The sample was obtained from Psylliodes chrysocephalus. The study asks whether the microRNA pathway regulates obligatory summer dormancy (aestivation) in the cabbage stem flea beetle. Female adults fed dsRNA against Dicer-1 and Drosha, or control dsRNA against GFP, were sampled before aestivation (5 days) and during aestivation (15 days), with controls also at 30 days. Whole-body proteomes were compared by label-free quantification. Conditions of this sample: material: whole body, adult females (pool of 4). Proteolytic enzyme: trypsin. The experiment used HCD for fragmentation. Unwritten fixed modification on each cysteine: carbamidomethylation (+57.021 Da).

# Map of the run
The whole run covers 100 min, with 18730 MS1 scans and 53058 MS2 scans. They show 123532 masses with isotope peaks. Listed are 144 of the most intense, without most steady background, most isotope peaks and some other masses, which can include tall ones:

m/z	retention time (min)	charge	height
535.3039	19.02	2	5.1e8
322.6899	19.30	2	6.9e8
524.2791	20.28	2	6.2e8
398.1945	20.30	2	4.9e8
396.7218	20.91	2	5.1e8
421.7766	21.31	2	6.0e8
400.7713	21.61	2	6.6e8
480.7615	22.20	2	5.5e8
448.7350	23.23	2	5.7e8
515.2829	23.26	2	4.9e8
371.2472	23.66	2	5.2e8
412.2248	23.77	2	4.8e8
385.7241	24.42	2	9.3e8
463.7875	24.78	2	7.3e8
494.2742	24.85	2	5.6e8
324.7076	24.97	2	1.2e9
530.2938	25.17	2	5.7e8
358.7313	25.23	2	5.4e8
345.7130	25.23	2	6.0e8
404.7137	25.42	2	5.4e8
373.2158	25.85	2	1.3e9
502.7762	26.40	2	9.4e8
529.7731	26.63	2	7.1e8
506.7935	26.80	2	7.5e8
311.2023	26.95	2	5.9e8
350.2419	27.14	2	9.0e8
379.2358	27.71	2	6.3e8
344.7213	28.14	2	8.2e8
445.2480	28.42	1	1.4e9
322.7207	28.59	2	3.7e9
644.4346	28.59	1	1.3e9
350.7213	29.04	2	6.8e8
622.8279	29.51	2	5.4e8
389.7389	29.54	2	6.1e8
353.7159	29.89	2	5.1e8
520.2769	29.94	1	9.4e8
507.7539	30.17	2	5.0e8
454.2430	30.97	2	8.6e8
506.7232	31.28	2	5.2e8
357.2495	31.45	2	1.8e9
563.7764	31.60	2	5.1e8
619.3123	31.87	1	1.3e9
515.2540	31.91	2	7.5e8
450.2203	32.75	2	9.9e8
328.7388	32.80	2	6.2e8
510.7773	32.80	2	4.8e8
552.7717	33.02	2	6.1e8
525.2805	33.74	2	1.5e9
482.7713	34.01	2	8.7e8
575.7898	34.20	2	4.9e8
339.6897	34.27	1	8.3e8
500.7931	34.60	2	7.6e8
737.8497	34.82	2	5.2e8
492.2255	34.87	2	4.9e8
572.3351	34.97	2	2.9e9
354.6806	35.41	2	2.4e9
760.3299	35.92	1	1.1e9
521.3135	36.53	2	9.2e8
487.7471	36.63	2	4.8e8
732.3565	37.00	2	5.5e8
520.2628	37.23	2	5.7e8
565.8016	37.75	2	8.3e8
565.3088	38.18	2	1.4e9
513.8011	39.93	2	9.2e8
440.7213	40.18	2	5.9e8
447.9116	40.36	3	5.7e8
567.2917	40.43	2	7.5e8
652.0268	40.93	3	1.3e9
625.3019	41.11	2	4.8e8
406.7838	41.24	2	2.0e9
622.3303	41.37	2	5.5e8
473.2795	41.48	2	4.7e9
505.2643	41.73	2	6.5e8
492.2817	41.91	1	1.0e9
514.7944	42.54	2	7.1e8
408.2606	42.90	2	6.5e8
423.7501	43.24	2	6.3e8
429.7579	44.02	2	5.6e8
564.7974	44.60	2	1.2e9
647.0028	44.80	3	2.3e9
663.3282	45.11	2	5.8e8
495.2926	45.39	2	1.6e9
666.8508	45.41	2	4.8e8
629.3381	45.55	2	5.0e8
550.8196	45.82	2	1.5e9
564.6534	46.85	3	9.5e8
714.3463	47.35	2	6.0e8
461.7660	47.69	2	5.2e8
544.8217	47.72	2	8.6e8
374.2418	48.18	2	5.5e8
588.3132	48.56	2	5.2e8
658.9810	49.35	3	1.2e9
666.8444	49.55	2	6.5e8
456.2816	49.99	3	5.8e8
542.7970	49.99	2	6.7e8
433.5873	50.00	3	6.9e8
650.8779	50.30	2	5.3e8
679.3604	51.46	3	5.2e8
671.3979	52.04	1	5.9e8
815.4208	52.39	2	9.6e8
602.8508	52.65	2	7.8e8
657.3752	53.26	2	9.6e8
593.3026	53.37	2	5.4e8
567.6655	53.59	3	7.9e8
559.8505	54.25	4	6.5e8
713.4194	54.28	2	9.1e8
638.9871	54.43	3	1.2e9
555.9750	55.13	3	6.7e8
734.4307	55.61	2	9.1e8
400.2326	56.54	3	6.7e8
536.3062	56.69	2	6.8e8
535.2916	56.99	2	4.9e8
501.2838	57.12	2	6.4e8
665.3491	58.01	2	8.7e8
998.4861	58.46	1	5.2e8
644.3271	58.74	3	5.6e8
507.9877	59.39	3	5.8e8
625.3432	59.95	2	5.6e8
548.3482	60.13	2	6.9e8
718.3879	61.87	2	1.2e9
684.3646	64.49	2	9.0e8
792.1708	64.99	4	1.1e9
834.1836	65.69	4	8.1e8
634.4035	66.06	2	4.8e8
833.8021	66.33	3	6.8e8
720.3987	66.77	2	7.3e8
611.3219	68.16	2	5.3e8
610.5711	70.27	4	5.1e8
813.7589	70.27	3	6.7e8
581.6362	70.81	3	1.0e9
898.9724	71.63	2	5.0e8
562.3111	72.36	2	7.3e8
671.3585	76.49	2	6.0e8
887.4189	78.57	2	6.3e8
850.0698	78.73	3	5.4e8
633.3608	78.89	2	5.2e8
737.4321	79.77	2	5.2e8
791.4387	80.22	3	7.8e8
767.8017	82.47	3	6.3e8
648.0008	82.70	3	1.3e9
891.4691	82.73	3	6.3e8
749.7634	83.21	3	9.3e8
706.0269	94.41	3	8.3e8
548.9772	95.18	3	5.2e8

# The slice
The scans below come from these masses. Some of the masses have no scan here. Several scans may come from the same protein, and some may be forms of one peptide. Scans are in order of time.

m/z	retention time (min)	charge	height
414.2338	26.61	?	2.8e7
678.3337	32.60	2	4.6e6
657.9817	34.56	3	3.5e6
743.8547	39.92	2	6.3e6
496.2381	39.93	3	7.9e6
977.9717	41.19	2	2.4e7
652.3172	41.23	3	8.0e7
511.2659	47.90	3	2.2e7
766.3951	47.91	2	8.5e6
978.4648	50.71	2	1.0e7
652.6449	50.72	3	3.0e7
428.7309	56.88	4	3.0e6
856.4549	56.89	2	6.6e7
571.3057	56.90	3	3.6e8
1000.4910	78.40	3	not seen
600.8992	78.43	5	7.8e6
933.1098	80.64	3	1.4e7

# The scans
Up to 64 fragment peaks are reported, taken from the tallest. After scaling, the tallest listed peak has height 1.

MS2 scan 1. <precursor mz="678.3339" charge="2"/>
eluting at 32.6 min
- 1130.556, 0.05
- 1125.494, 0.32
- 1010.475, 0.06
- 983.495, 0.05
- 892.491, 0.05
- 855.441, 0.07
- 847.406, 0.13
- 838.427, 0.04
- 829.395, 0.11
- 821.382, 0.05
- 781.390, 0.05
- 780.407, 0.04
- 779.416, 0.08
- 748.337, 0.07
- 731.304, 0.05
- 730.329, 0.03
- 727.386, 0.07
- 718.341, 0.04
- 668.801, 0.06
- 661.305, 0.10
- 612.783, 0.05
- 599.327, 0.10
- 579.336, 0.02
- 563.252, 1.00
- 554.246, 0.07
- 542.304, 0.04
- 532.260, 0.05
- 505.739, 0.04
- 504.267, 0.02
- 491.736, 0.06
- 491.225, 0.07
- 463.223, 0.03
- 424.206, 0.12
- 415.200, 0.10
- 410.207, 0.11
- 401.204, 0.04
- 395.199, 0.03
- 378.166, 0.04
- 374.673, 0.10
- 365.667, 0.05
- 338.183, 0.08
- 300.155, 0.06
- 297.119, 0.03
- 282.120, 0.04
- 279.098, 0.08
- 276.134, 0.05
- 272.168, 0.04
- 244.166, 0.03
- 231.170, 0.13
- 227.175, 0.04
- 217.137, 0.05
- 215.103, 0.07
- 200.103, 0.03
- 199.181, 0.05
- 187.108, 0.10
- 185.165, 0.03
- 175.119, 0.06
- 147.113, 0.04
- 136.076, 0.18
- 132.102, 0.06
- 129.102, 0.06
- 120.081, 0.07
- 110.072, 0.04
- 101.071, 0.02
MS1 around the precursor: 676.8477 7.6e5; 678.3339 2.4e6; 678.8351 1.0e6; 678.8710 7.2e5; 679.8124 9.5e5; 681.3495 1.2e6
Identified fragments: 110.072 = immonium H, 132.102 = y1+, 136.076 = immonium Y, 187.108 = int SV, 215.103 = int DV, 231.170 = y2+, 279.098 = int YD, 282.120 = b3+, 365.667 = b7-H2O++, 374.673 = b7++, 378.166 = int VYD, 395.199 = b4+, 415.200 = b8-H2O++, 424.206 = b8++, 504.267 = a5+, 505.739 = b9++, 532.260 = b5+, 554.246 = b10-H2O++, 563.252 = b10++, 612.783 = b11++, 661.305 = b6+, 730.329 = b7-H2O+, 748.337 = b7+, 829.395 = b8-H2O+, 847.406 = b8+, 1010.475 = b9+, 1125.494 = b10+
Putative IDs:
- SGHLHESVYDVL (confidence 99%)

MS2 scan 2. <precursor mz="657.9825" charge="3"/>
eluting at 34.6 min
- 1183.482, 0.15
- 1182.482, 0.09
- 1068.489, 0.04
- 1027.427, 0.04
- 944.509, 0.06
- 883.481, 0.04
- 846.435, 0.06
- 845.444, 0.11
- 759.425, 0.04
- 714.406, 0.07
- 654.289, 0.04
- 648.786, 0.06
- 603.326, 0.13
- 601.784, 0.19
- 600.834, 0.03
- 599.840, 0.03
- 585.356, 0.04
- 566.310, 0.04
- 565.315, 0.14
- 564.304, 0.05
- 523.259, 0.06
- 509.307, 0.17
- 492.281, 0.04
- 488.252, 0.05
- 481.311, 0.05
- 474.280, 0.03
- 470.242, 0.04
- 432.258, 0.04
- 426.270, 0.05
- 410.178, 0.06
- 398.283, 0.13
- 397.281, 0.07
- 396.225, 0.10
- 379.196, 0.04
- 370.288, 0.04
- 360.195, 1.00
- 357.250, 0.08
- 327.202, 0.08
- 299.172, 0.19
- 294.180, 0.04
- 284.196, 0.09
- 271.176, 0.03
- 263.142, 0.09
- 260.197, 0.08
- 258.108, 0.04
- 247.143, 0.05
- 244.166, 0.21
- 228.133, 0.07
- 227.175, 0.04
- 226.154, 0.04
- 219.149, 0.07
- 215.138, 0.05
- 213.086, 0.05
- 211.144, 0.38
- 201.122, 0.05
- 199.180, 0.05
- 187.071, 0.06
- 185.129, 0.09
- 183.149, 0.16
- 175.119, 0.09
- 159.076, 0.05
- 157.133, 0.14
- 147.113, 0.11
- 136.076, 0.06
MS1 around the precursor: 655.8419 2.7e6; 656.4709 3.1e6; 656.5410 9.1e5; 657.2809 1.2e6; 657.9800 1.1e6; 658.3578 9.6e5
Identified fragments: 147.113 = y1+, 226.154 = y2-H2O+, 244.166 = y2+, 357.250 = y3+, 410.178 = b4+, 523.259 = b5+, 585.356 = y5+, 714.406 = y6+, 845.444 = y7+, 944.509 = y8+, 1027.427 = b10+
Putative IDs:
- SGHQIM[+15.9949]GNGEVMEEVLPK via the M+1 peak (confidence 90%)

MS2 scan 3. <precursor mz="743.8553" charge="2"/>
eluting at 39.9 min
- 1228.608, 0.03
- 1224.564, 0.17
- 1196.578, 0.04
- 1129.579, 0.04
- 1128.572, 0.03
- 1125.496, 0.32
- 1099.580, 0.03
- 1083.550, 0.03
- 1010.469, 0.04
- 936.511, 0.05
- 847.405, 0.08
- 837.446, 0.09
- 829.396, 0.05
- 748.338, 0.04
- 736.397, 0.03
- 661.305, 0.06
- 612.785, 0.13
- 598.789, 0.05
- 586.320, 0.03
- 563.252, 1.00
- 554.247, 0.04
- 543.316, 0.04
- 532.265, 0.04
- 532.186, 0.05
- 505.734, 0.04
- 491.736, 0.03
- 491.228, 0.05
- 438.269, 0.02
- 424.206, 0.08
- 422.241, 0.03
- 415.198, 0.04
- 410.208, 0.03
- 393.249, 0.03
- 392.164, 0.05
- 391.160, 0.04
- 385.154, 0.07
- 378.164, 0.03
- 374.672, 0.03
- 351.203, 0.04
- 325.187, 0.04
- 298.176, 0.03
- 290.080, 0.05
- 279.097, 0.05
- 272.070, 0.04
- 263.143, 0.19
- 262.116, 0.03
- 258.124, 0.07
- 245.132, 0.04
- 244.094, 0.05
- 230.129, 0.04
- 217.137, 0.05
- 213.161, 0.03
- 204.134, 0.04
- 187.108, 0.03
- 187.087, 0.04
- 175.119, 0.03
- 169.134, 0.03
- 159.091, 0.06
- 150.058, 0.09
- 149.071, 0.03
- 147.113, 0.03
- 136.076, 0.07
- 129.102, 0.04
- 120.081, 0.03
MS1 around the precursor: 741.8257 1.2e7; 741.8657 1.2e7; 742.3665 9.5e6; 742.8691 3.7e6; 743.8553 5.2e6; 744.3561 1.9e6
Compared with scan 1, the neutral mass is about 131.04 Da heavier. Shared peaks include scan 1's b7++, b8+, b8++, b9+, b9++, b10+, b10++ and b11++. Shifted by that mass: scan 1's y1+ to 263.143 (y2+ here).
Identified fragments: 136.076 = immonium Y, 150.058 = y1+, 187.108 = int SV, 213.161 = int VL, 245.132 = y2-H2O+, 263.143 = y2+, 279.097 = int YD, 374.672 = b7++, 378.164 = int VYD, 415.198 = b8-H2O++, 424.206 = b8++, 505.734 = b9++, 532.265 = b5+, 554.247 = b10-H2O++, 563.252 = b10++, 612.785 = b11++, 661.305 = b6+, 748.338 = b7+, 829.396 = b8-H2O+, 847.405 = b8+, 1010.469 = b9+, 1125.496 = b10+, 1224.564 = b11+
Putative IDs:
- SGHLHESVYDVLM (confidence 99%)

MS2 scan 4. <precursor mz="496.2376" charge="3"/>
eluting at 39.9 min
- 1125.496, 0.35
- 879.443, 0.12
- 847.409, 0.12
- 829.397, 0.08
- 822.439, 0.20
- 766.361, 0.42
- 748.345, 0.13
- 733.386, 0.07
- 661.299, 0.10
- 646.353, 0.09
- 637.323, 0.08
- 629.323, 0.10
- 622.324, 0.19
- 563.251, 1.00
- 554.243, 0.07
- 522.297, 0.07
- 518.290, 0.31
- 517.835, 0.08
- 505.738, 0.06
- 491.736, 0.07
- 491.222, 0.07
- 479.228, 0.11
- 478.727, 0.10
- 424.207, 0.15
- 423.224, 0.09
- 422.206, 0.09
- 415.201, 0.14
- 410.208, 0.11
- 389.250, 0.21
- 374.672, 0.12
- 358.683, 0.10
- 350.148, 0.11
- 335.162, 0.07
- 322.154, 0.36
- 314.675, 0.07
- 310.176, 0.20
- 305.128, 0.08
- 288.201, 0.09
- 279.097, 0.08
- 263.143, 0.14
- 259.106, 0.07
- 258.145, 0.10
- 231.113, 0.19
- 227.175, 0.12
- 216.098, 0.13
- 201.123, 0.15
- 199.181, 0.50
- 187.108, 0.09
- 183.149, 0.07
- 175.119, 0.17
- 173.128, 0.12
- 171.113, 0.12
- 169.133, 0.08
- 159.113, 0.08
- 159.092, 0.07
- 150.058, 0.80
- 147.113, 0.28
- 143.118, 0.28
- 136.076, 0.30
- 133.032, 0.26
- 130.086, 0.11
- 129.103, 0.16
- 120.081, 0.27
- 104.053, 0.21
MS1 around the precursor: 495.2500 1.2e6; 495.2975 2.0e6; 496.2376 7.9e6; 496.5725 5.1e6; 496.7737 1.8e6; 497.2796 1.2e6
Same neutral mass as scan 3, in a different charge state and at about the same time. Shared peaks include scan 3's b7++, b8+, b8++, b9++, b10+, b10++, y1+ and y2+.
Identified fragments: 104.053 = immonium M, 136.076 = immonium Y, 150.058 = y1+, 263.143 = y2+, 322.154 = b6-H2O++, 374.672 = b7++, 415.201 = b8-H2O++, 424.207 = b8++, 505.738 = b9++, 554.243 = b10-H2O++, 563.251 = b10++, 661.299 = b6+, 748.345 = b7+, 829.397 = b8-H2O+, 847.409 = b8+, 1125.496 = b10+
Putative IDs:
- SGHLHESVYDVLM (confidence 99%)

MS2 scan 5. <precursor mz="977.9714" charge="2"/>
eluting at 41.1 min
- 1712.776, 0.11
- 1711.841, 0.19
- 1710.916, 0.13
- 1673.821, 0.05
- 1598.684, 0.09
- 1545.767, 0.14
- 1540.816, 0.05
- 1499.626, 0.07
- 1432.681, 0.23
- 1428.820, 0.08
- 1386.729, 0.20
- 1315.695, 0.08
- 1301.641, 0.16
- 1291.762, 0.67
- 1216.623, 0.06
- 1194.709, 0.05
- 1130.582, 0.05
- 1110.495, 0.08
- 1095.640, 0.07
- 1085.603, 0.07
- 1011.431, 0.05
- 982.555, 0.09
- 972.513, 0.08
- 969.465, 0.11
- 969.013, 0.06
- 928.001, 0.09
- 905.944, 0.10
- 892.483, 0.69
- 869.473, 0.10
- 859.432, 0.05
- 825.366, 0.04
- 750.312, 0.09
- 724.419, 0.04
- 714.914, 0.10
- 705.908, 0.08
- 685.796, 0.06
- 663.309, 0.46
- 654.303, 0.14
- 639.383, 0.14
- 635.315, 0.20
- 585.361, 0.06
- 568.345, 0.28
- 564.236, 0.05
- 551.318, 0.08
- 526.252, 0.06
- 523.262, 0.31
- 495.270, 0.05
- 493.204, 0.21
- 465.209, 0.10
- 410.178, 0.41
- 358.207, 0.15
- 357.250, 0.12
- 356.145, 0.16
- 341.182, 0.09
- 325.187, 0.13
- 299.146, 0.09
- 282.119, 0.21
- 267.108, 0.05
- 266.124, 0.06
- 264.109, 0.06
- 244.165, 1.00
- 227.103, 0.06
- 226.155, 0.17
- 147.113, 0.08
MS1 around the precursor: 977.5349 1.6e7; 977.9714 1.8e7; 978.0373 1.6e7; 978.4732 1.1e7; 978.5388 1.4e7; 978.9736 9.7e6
Identified fragments: 147.113 = y1+, 226.155 = y2-H2O+, 244.165 = y2+, 264.109 = b3-H2O+, 266.124 = int HQ, 282.119 = b3+, 357.250 = y3+, 410.178 = b4+, 495.270 = a5+, 523.262 = b5+, 585.361 = y5+, 654.303 = b6+, 685.796 = b13++, 750.312 = b14++, 825.366 = b8+, 905.944 = y16++, 969.465 = precursor-NH3++, 1011.431 = b10+, 1110.495 = b11+, 1130.582 = y10+, 1301.641 = y12+, 1432.681 = y13+, 1499.626 = b14+, 1545.767 = y14+, 1598.684 = b15+, 1673.821 = y15+
Putative IDs:
- SGHQIMGNGEVMEEVLPK (confidence 99%)
Probably co-isolated: VAPEEHPVLLTEAPLNPK (2+), giving 358.207 = y3+, 526.252 = b5+, 568.345 = y5+, 639.383 = y6+, 663.309 = b6+, 859.432 = b8+, 869.473 = y8+, 972.513 = b9+, 982.555 = y9+, 1085.603 = b10+, 1095.640 = y10+, 1194.709 = y11+, 1291.762 = y12+, 1315.695 = b12+, 1386.729 = b13+, 1428.820 = y13+, 1710.916 = b16+

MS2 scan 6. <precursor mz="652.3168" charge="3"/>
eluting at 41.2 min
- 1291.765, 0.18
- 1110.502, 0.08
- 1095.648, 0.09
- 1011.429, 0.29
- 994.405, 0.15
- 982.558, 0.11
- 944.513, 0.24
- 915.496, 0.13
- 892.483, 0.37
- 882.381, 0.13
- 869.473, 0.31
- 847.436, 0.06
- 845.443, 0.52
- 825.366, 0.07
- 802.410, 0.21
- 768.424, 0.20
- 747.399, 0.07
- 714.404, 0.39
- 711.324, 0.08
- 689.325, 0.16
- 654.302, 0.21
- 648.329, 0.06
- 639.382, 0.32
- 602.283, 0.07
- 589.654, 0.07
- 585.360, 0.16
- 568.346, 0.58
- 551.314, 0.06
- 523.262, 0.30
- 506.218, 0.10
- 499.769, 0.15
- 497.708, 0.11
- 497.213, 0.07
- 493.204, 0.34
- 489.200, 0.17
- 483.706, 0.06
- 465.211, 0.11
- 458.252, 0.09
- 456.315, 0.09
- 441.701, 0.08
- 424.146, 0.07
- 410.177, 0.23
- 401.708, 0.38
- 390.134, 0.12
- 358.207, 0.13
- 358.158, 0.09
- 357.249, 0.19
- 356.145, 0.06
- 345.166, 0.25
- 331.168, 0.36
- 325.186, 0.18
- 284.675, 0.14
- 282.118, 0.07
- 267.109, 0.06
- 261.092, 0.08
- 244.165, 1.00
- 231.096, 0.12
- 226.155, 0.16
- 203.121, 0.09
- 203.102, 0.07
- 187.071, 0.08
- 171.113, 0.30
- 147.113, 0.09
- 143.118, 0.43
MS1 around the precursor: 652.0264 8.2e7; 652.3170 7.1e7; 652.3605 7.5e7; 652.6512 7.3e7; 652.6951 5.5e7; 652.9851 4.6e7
Same neutral mass as scan 5, in a different charge state and at about the same time. Shared peaks include scan 5's b6+, b8+, b10+, b11+, y1+, y2+, y3+ and y5+.
Identified fragments: 147.113 = y1+, 187.071 = int GE, 226.155 = y2-H2O+, 244.165 = y2+, 261.092 = int ME, 282.118 = b3+, 357.249 = y3+, 358.158 = int EEV, 390.134 = int MEE, 410.177 = b4+, 441.701 = b9++, 456.315 = y4+, 489.200 = int EVME, 497.213 = b10-H2O++, 497.708 = b10-NH3++, 506.218 = b10++, 523.262 = b5+, 585.360 = y5+, 654.302 = b6+, 711.324 = b7+, 714.404 = y6+, 825.366 = b8+, 845.443 = y7+, 882.381 = b9+, 944.513 = y8+, 994.405 = b10-NH3+, 1011.429 = b10+, 1110.502 = b11+
Putative IDs:
- SGHQIMGNGEVMEEVLPK (confidence 99%)
Probably co-isolated: VAPEEHPVLLTEAPLNPK (3+), giving 171.113 = b2+, 358.207 = y3+, 568.346 = y5+, 639.382 = y6+, 768.424 = y7+, 869.473 = y8+, 982.558 = y9+, 1291.765 = y12+

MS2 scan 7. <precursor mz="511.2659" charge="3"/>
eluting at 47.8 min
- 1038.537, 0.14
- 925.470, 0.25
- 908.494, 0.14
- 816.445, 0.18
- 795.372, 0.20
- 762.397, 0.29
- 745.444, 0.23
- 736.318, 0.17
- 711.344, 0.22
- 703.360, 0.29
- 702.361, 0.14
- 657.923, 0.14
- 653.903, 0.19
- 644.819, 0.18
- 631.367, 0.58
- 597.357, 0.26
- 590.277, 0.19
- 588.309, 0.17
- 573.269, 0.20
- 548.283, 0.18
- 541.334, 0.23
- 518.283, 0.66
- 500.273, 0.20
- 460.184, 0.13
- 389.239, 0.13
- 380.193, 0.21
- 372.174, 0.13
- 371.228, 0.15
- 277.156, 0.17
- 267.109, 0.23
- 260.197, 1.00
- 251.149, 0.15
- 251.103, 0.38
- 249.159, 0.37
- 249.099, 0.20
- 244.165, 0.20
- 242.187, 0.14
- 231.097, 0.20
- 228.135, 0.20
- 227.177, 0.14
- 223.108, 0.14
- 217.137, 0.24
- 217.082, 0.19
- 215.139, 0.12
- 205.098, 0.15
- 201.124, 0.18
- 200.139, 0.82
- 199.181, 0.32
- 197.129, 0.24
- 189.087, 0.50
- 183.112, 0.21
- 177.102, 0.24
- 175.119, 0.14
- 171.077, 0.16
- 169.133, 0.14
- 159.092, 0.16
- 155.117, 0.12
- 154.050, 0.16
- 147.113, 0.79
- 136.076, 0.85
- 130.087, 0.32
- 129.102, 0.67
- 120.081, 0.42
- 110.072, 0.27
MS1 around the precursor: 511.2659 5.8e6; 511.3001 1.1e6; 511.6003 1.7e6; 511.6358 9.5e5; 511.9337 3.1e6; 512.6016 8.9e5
Identified fragments: 110.072 = immonium H, 129.102 = y1-H2O+, 130.087 = y1-NH3+, 136.076 = immonium Y, 147.113 = y1+, 200.139 = a2+, 228.135 = b2+, 242.187 = y2-H2O+, 260.197 = y2+, 371.228 = y3-H2O+, 372.174 = int IEE, 380.193 = int LEH, 389.239 = y3+, 500.273 = y4-H2O+, 518.283 = y4+, 588.309 = y9++, 631.367 = y5+, 925.470 = y7+
Putative IDs:
- NLEHLYMIEELK (confidence 99%)

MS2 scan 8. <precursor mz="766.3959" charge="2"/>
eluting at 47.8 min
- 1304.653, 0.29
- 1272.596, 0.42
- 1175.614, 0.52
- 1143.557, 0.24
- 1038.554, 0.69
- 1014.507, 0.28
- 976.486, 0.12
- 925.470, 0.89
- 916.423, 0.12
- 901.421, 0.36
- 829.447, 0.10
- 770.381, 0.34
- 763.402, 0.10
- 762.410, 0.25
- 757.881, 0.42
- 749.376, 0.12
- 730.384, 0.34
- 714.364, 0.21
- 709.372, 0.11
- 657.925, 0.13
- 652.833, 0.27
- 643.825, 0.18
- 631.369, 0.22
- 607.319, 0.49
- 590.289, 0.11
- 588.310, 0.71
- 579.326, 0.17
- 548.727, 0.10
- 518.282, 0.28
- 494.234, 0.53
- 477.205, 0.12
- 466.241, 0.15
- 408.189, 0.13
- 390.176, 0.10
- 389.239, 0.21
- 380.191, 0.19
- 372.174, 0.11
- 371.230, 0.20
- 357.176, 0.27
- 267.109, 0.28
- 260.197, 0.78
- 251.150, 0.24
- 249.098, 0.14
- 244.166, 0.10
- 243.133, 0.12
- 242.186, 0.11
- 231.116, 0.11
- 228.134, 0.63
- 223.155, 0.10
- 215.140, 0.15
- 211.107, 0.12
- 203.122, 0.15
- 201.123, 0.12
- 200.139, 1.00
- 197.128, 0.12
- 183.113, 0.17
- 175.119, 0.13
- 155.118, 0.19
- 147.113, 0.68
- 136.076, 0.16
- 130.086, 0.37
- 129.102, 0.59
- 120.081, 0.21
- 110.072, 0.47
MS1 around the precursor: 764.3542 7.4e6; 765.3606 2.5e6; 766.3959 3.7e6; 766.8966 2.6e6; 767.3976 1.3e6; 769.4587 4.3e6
The same neutral mass as scan 7, in a different charge state and at about the same time. Recurring here: scan 7's b2+, y1+, y2+, y3+, y4+, y5+, y7+ and y9++.
Identified fragments: 110.072 = immonium H, 129.102 = y1-H2O+, 130.086 = y1-NH3+, 136.076 = immonium Y, 147.113 = y1+, 200.139 = a2+, 211.107 = b2-NH3+, 215.140 = int LE-CO, 223.155 = int HL-CO, 228.134 = b2+, 242.186 = y2-H2O+, 243.133 = int LE, 249.098 = int EH-H2O, 251.150 = int HL, 260.197 = y2+, 267.109 = int EH, 357.176 = b3+, 371.230 = y3-H2O+, 372.174 = int IEE, 380.191 = int LEH, 389.239 = y3+, 466.241 = a4+, 477.205 = b4-NH3+, 494.234 = b4+, 518.282 = y4+, 579.326 = a5+, 588.310 = y9++, 590.289 = b5-NH3+, 607.319 = b5+, 631.369 = y5+, 643.825 = y10-H2O++, 652.833 = y10++, 709.372 = y11++, 757.881 = precursor-NH3++, 762.410 = y6+, 770.381 = b6+, 901.421 = b7+, 925.470 = y7+, 1014.507 = b8+, 1038.554 = y8+, 1143.557 = b9+, 1175.614 = y9+, 1272.596 = b10+, 1304.653 = y10+
Putative IDs:
- NLEHLYMIEELK (confidence 99%)

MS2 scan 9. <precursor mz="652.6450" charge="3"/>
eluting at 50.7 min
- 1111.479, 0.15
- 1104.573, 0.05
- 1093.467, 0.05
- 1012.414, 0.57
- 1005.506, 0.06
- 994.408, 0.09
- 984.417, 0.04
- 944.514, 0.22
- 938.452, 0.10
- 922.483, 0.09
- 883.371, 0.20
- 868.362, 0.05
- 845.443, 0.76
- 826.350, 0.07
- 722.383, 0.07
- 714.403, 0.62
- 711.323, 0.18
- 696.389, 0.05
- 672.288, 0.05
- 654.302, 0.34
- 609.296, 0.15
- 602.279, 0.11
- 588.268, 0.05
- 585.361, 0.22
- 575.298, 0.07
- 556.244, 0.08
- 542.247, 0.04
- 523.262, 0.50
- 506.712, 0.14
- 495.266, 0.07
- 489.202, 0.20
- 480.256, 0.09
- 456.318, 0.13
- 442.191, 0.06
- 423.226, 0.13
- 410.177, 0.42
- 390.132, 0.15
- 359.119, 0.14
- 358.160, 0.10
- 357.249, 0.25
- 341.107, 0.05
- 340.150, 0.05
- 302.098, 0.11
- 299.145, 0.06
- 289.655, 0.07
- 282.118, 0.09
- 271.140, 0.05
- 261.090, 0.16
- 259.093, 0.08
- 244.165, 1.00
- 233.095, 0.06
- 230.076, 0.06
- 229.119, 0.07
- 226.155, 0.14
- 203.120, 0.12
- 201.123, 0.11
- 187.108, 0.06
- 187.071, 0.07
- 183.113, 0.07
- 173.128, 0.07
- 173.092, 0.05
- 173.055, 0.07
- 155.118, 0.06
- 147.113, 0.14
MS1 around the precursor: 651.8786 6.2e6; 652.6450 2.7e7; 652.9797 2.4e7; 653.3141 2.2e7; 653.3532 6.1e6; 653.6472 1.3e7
Relative to scan 6, the neutral mass is about 0.98 Da heavier. The peaks in common include scan 6's y1+, y2+, y3+, y4+, y5+, y6+, y7+ and y8+. Shifted by that mass, divided by the ion's charge: that scan's b8+ to 826.350, b9+ to 883.371, b9++ to 442.191, b10+ to 1012.414, b10++ to 506.712.
Identified fragments: 147.113 = y1+, 173.055 = int GN[+0.9840], 187.071 = int GE, 201.123 = int EV-CO, 226.155 = y2-H2O+, 229.119 = int EV, 230.076 = int GN[+0.9840]G, 233.095 = int ME-CO, 244.165 = y2+, 259.093 = int EE, 261.090 = int ME, 282.118 = b3+, 302.098 = int N[+0.9840]GE, 340.150 = int EEV-H2O, 357.249 = y3+, 358.160 = int EEV, 359.119 = int GN[+0.9840]GE, 390.132 = int MEE, 410.177 = b4+, 423.226 = y7++, 442.191 = b9++, 456.318 = y4+, 489.202 = int EVME, 495.266 = a5+, 506.712 = b10++, 523.262 = b5+, 556.244 = b11++, 585.361 = y5+, 654.302 = b6+, 696.389 = y6-H2O+, 711.323 = b7+, 714.403 = y6+, 826.350 = b8+, 845.443 = y7+, 883.371 = b9+, 944.514 = y8+, 984.417 = a10+, 994.408 = b10-H2O+, 1012.414 = b10+, 1093.467 = b11-H2O+, 1111.479 = b11+
Putative IDs:
- SGHQIMGN[+0.9840]GEVMEEVLPK (confidence 99%)

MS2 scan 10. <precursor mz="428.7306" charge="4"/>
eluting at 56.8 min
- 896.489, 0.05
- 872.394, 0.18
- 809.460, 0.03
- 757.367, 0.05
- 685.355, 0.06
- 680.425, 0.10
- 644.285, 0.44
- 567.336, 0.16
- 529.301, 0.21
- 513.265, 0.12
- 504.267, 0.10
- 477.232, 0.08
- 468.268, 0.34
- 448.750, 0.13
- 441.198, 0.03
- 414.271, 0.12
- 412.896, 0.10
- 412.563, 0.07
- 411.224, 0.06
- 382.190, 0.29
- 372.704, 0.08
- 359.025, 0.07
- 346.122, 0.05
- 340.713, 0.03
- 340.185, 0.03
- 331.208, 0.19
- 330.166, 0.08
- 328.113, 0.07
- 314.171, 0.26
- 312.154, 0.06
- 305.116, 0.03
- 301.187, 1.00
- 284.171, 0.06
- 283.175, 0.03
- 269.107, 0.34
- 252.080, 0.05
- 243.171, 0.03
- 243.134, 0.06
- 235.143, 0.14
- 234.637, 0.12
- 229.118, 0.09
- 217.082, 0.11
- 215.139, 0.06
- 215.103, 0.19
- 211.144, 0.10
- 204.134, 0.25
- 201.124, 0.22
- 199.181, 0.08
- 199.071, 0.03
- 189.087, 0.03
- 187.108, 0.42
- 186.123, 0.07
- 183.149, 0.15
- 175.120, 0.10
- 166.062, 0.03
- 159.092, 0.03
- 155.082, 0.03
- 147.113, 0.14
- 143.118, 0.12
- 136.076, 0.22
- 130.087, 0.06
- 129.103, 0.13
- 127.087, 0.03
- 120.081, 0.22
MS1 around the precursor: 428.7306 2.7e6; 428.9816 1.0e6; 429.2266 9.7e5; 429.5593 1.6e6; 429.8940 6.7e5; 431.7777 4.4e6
Identified fragments: 136.076 = immonium Y, 175.120 = y1+, 187.108 = a2+, 215.103 = b2+, 234.637 = y4++, 284.171 = y5++, 312.154 = int LES-H2O, 314.171 = b3+, 328.113 = int ESE-H2O, 330.166 = int LES, 331.208 = y3+, 340.185 = int PLE, 340.713 = y6++, 346.122 = int ESE, 412.563 = y11+++, 412.896 = y11+++ M+1, 448.750 = y8++, 468.268 = y4+, 477.232 = b4+, 504.267 = y9-H2O++, 513.265 = y9++, 567.336 = y5+, 680.425 = y6+, 809.460 = y7+, 896.489 = y8+
Putative IDs:
- DVVYPLESELVHGVR (confidence 99%)

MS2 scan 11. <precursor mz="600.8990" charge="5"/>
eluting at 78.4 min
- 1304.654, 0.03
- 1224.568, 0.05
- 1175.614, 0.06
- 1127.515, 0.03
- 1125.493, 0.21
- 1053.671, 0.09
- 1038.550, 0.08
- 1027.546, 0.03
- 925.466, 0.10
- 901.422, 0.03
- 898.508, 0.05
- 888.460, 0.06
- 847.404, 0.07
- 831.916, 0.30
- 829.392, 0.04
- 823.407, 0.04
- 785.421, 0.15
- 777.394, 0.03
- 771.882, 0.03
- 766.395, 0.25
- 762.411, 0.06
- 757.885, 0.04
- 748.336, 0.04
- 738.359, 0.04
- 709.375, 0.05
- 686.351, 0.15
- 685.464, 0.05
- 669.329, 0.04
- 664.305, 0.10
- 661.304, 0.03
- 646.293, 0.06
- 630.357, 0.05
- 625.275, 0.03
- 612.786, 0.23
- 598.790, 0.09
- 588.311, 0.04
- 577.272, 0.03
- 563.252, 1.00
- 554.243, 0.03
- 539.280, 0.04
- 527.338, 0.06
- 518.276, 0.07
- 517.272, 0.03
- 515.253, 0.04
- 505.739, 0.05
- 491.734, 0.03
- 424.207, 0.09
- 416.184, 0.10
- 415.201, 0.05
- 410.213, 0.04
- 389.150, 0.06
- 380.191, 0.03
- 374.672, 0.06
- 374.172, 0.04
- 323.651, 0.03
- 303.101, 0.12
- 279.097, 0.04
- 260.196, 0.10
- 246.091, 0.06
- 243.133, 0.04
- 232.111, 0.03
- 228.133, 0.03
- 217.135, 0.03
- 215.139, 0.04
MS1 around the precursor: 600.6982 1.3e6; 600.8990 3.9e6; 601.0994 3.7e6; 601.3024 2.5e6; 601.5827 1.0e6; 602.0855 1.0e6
Identified fragments: 215.139 = int LE-CO, 228.133 = int NL, 243.133 = int LE, 246.091 = int MN, 260.196 = y2+, 279.097 = int YD, 374.172 = int MIE, 374.672 = b7++, 380.191 = int LHE, 415.201 = b8-H2O++, 424.207 = b8++, 505.739 = b9++, 518.276 = y4+, 554.243 = b10-H2O++, 563.252 = b10++, 588.311 = y9++, 612.786 = b11++, 661.304 = b6+, 669.329 = b12++, 709.375 = y11++, 748.336 = b7+, 757.885 = y12-NH3++, 762.411 = y6+, 766.395 = y12++, 823.407 = y20+++, 829.392 = b8-H2O+, 831.916 = y13++, 847.404 = b8+, 888.460 = y14++, 925.466 = y7+, 1038.550 = y8+, 1125.493 = b10+, 1175.614 = y9+, 1224.568 = b11+, 1304.654 = y10+
Putative IDs:
- SGHLHESVYDVLMNLEHLYMIEELK via the M+1 peak (confidence 99%)

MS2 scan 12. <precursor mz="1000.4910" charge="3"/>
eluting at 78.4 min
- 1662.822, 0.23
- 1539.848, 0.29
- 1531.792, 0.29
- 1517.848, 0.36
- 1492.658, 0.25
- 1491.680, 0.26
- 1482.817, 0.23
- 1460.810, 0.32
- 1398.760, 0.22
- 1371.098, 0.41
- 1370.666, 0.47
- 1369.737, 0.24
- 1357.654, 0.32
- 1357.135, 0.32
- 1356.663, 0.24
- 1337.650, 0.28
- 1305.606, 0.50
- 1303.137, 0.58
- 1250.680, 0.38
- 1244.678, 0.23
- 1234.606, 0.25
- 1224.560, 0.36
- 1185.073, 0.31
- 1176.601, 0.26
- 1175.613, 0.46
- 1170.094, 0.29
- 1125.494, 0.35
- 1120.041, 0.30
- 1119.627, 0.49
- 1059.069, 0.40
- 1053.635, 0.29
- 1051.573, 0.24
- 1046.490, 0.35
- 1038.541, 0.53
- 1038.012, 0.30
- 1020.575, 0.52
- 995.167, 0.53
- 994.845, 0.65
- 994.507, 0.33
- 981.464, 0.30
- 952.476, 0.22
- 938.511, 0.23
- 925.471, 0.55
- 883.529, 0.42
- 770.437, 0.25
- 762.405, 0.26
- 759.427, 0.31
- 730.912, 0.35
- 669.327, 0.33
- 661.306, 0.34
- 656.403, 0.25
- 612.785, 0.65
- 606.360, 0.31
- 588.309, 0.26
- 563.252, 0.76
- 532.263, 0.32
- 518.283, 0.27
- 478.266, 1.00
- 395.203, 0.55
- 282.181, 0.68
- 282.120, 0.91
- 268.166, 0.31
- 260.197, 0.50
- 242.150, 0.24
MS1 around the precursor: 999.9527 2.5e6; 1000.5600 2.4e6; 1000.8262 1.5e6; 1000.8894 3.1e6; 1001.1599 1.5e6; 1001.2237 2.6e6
Against scan 8, the neutral mass is about 1467.67 Da heavier. Recurring here: scan 8's y2+, y4+, y6+, y7+, y9+ and y9++.
Identified fragments: 260.197 = y2+, 282.120 = b3+, 395.203 = b4+, 518.283 = y4+, 532.263 = b5+, 563.252 = b10++, 588.309 = y9++, 612.785 = b11++, 661.306 = b6+, 669.327 = b12++, 762.405 = y6+, 925.471 = y7+, 952.476 = y23+++, 981.464 = b17++, 1038.012 = b18++, 1125.494 = b10+, 1170.094 = y19++, 1175.613 = y9+, 1224.560 = b11+, 1234.606 = y20++, 1303.137 = y21++, 1337.650 = b12+, 1531.792 = y12+, 1662.822 = y13+
Putative IDs:
- SGHLHESVYDVLMNLEHLYMIEELK (confidence 99%)
Probably co-isolated: KITDVVNIGIGGSDLGPLMVTEALKPFSK (3+), giving 478.266 = y4+, 606.360 = y5+, 656.403 = b6+, 770.437 = b7+, 883.529 = b8+, 1020.575 = y9+, 1053.635 = b10+, 1250.680 = y11+, 1369.737 = b14+, 1460.810 = y13+, 1482.817 = b15+, 1517.848 = y14+

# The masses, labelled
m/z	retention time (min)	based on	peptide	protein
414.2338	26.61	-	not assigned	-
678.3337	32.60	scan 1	SGHLHESVYDVL	Uncharacterized protein (A0A9P0CJC7)
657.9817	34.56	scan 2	SGHQIM[+15.9949]GNGEVMEEVLPK via the M+1 peak	Uncharacterized protein (A0A9P0CJC7)
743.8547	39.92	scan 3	SGHLHESVYDVLM	Uncharacterized protein (A0A9P0CJC7)
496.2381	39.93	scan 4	SGHLHESVYDVLM	Uncharacterized protein (A0A9P0CJC7)
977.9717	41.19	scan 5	SGHQIMGNGEVMEEVLPK	Uncharacterized protein (A0A9P0CJC7)
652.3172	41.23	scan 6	SGHQIMGNGEVMEEVLPK	Uncharacterized protein (A0A9P0CJC7)
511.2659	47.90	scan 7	NLEHLYMIEELK	Uncharacterized protein (A0A9P0CJC7)
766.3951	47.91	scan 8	NLEHLYMIEELK	Uncharacterized protein (A0A9P0CJC7)
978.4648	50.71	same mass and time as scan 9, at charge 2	SGHQIMGN[+0.9840]GEVMEEVLPK	Uncharacterized protein (A0A9P0CJC7)
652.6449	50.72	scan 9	SGHQIMGN[+0.9840]GEVMEEVLPK	Uncharacterized protein (A0A9P0CJC7)
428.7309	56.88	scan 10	DVVYPLESELVHGVR	Uncharacterized protein (A0A9P0CJC7)
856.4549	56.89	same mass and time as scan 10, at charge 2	DVVYPLESELVHGVR	Uncharacterized protein (A0A9P0CJC7)
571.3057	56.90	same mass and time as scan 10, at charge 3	DVVYPLESELVHGVR	Uncharacterized protein (A0A9P0CJC7)
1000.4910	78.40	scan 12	SGHLHESVYDVLMNLEHLYMIEELK	Uncharacterized protein (A0A9P0CJC7)
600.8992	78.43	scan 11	SGHLHESVYDVLMNLEHLYMIEELK via the M+1 peak	Uncharacterized protein (A0A9P0CJC7)
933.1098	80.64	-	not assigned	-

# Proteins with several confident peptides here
- Scans 1, 2, 3, 4, 5, 6, 7, 8, 9, 10, 11 and 12: 6 peptides of Uncharacterized protein (PSYICH_LOCUS1754, A0A9P0CJC7). These scans cover residues 138-180 and 185-199 of its 466 residues.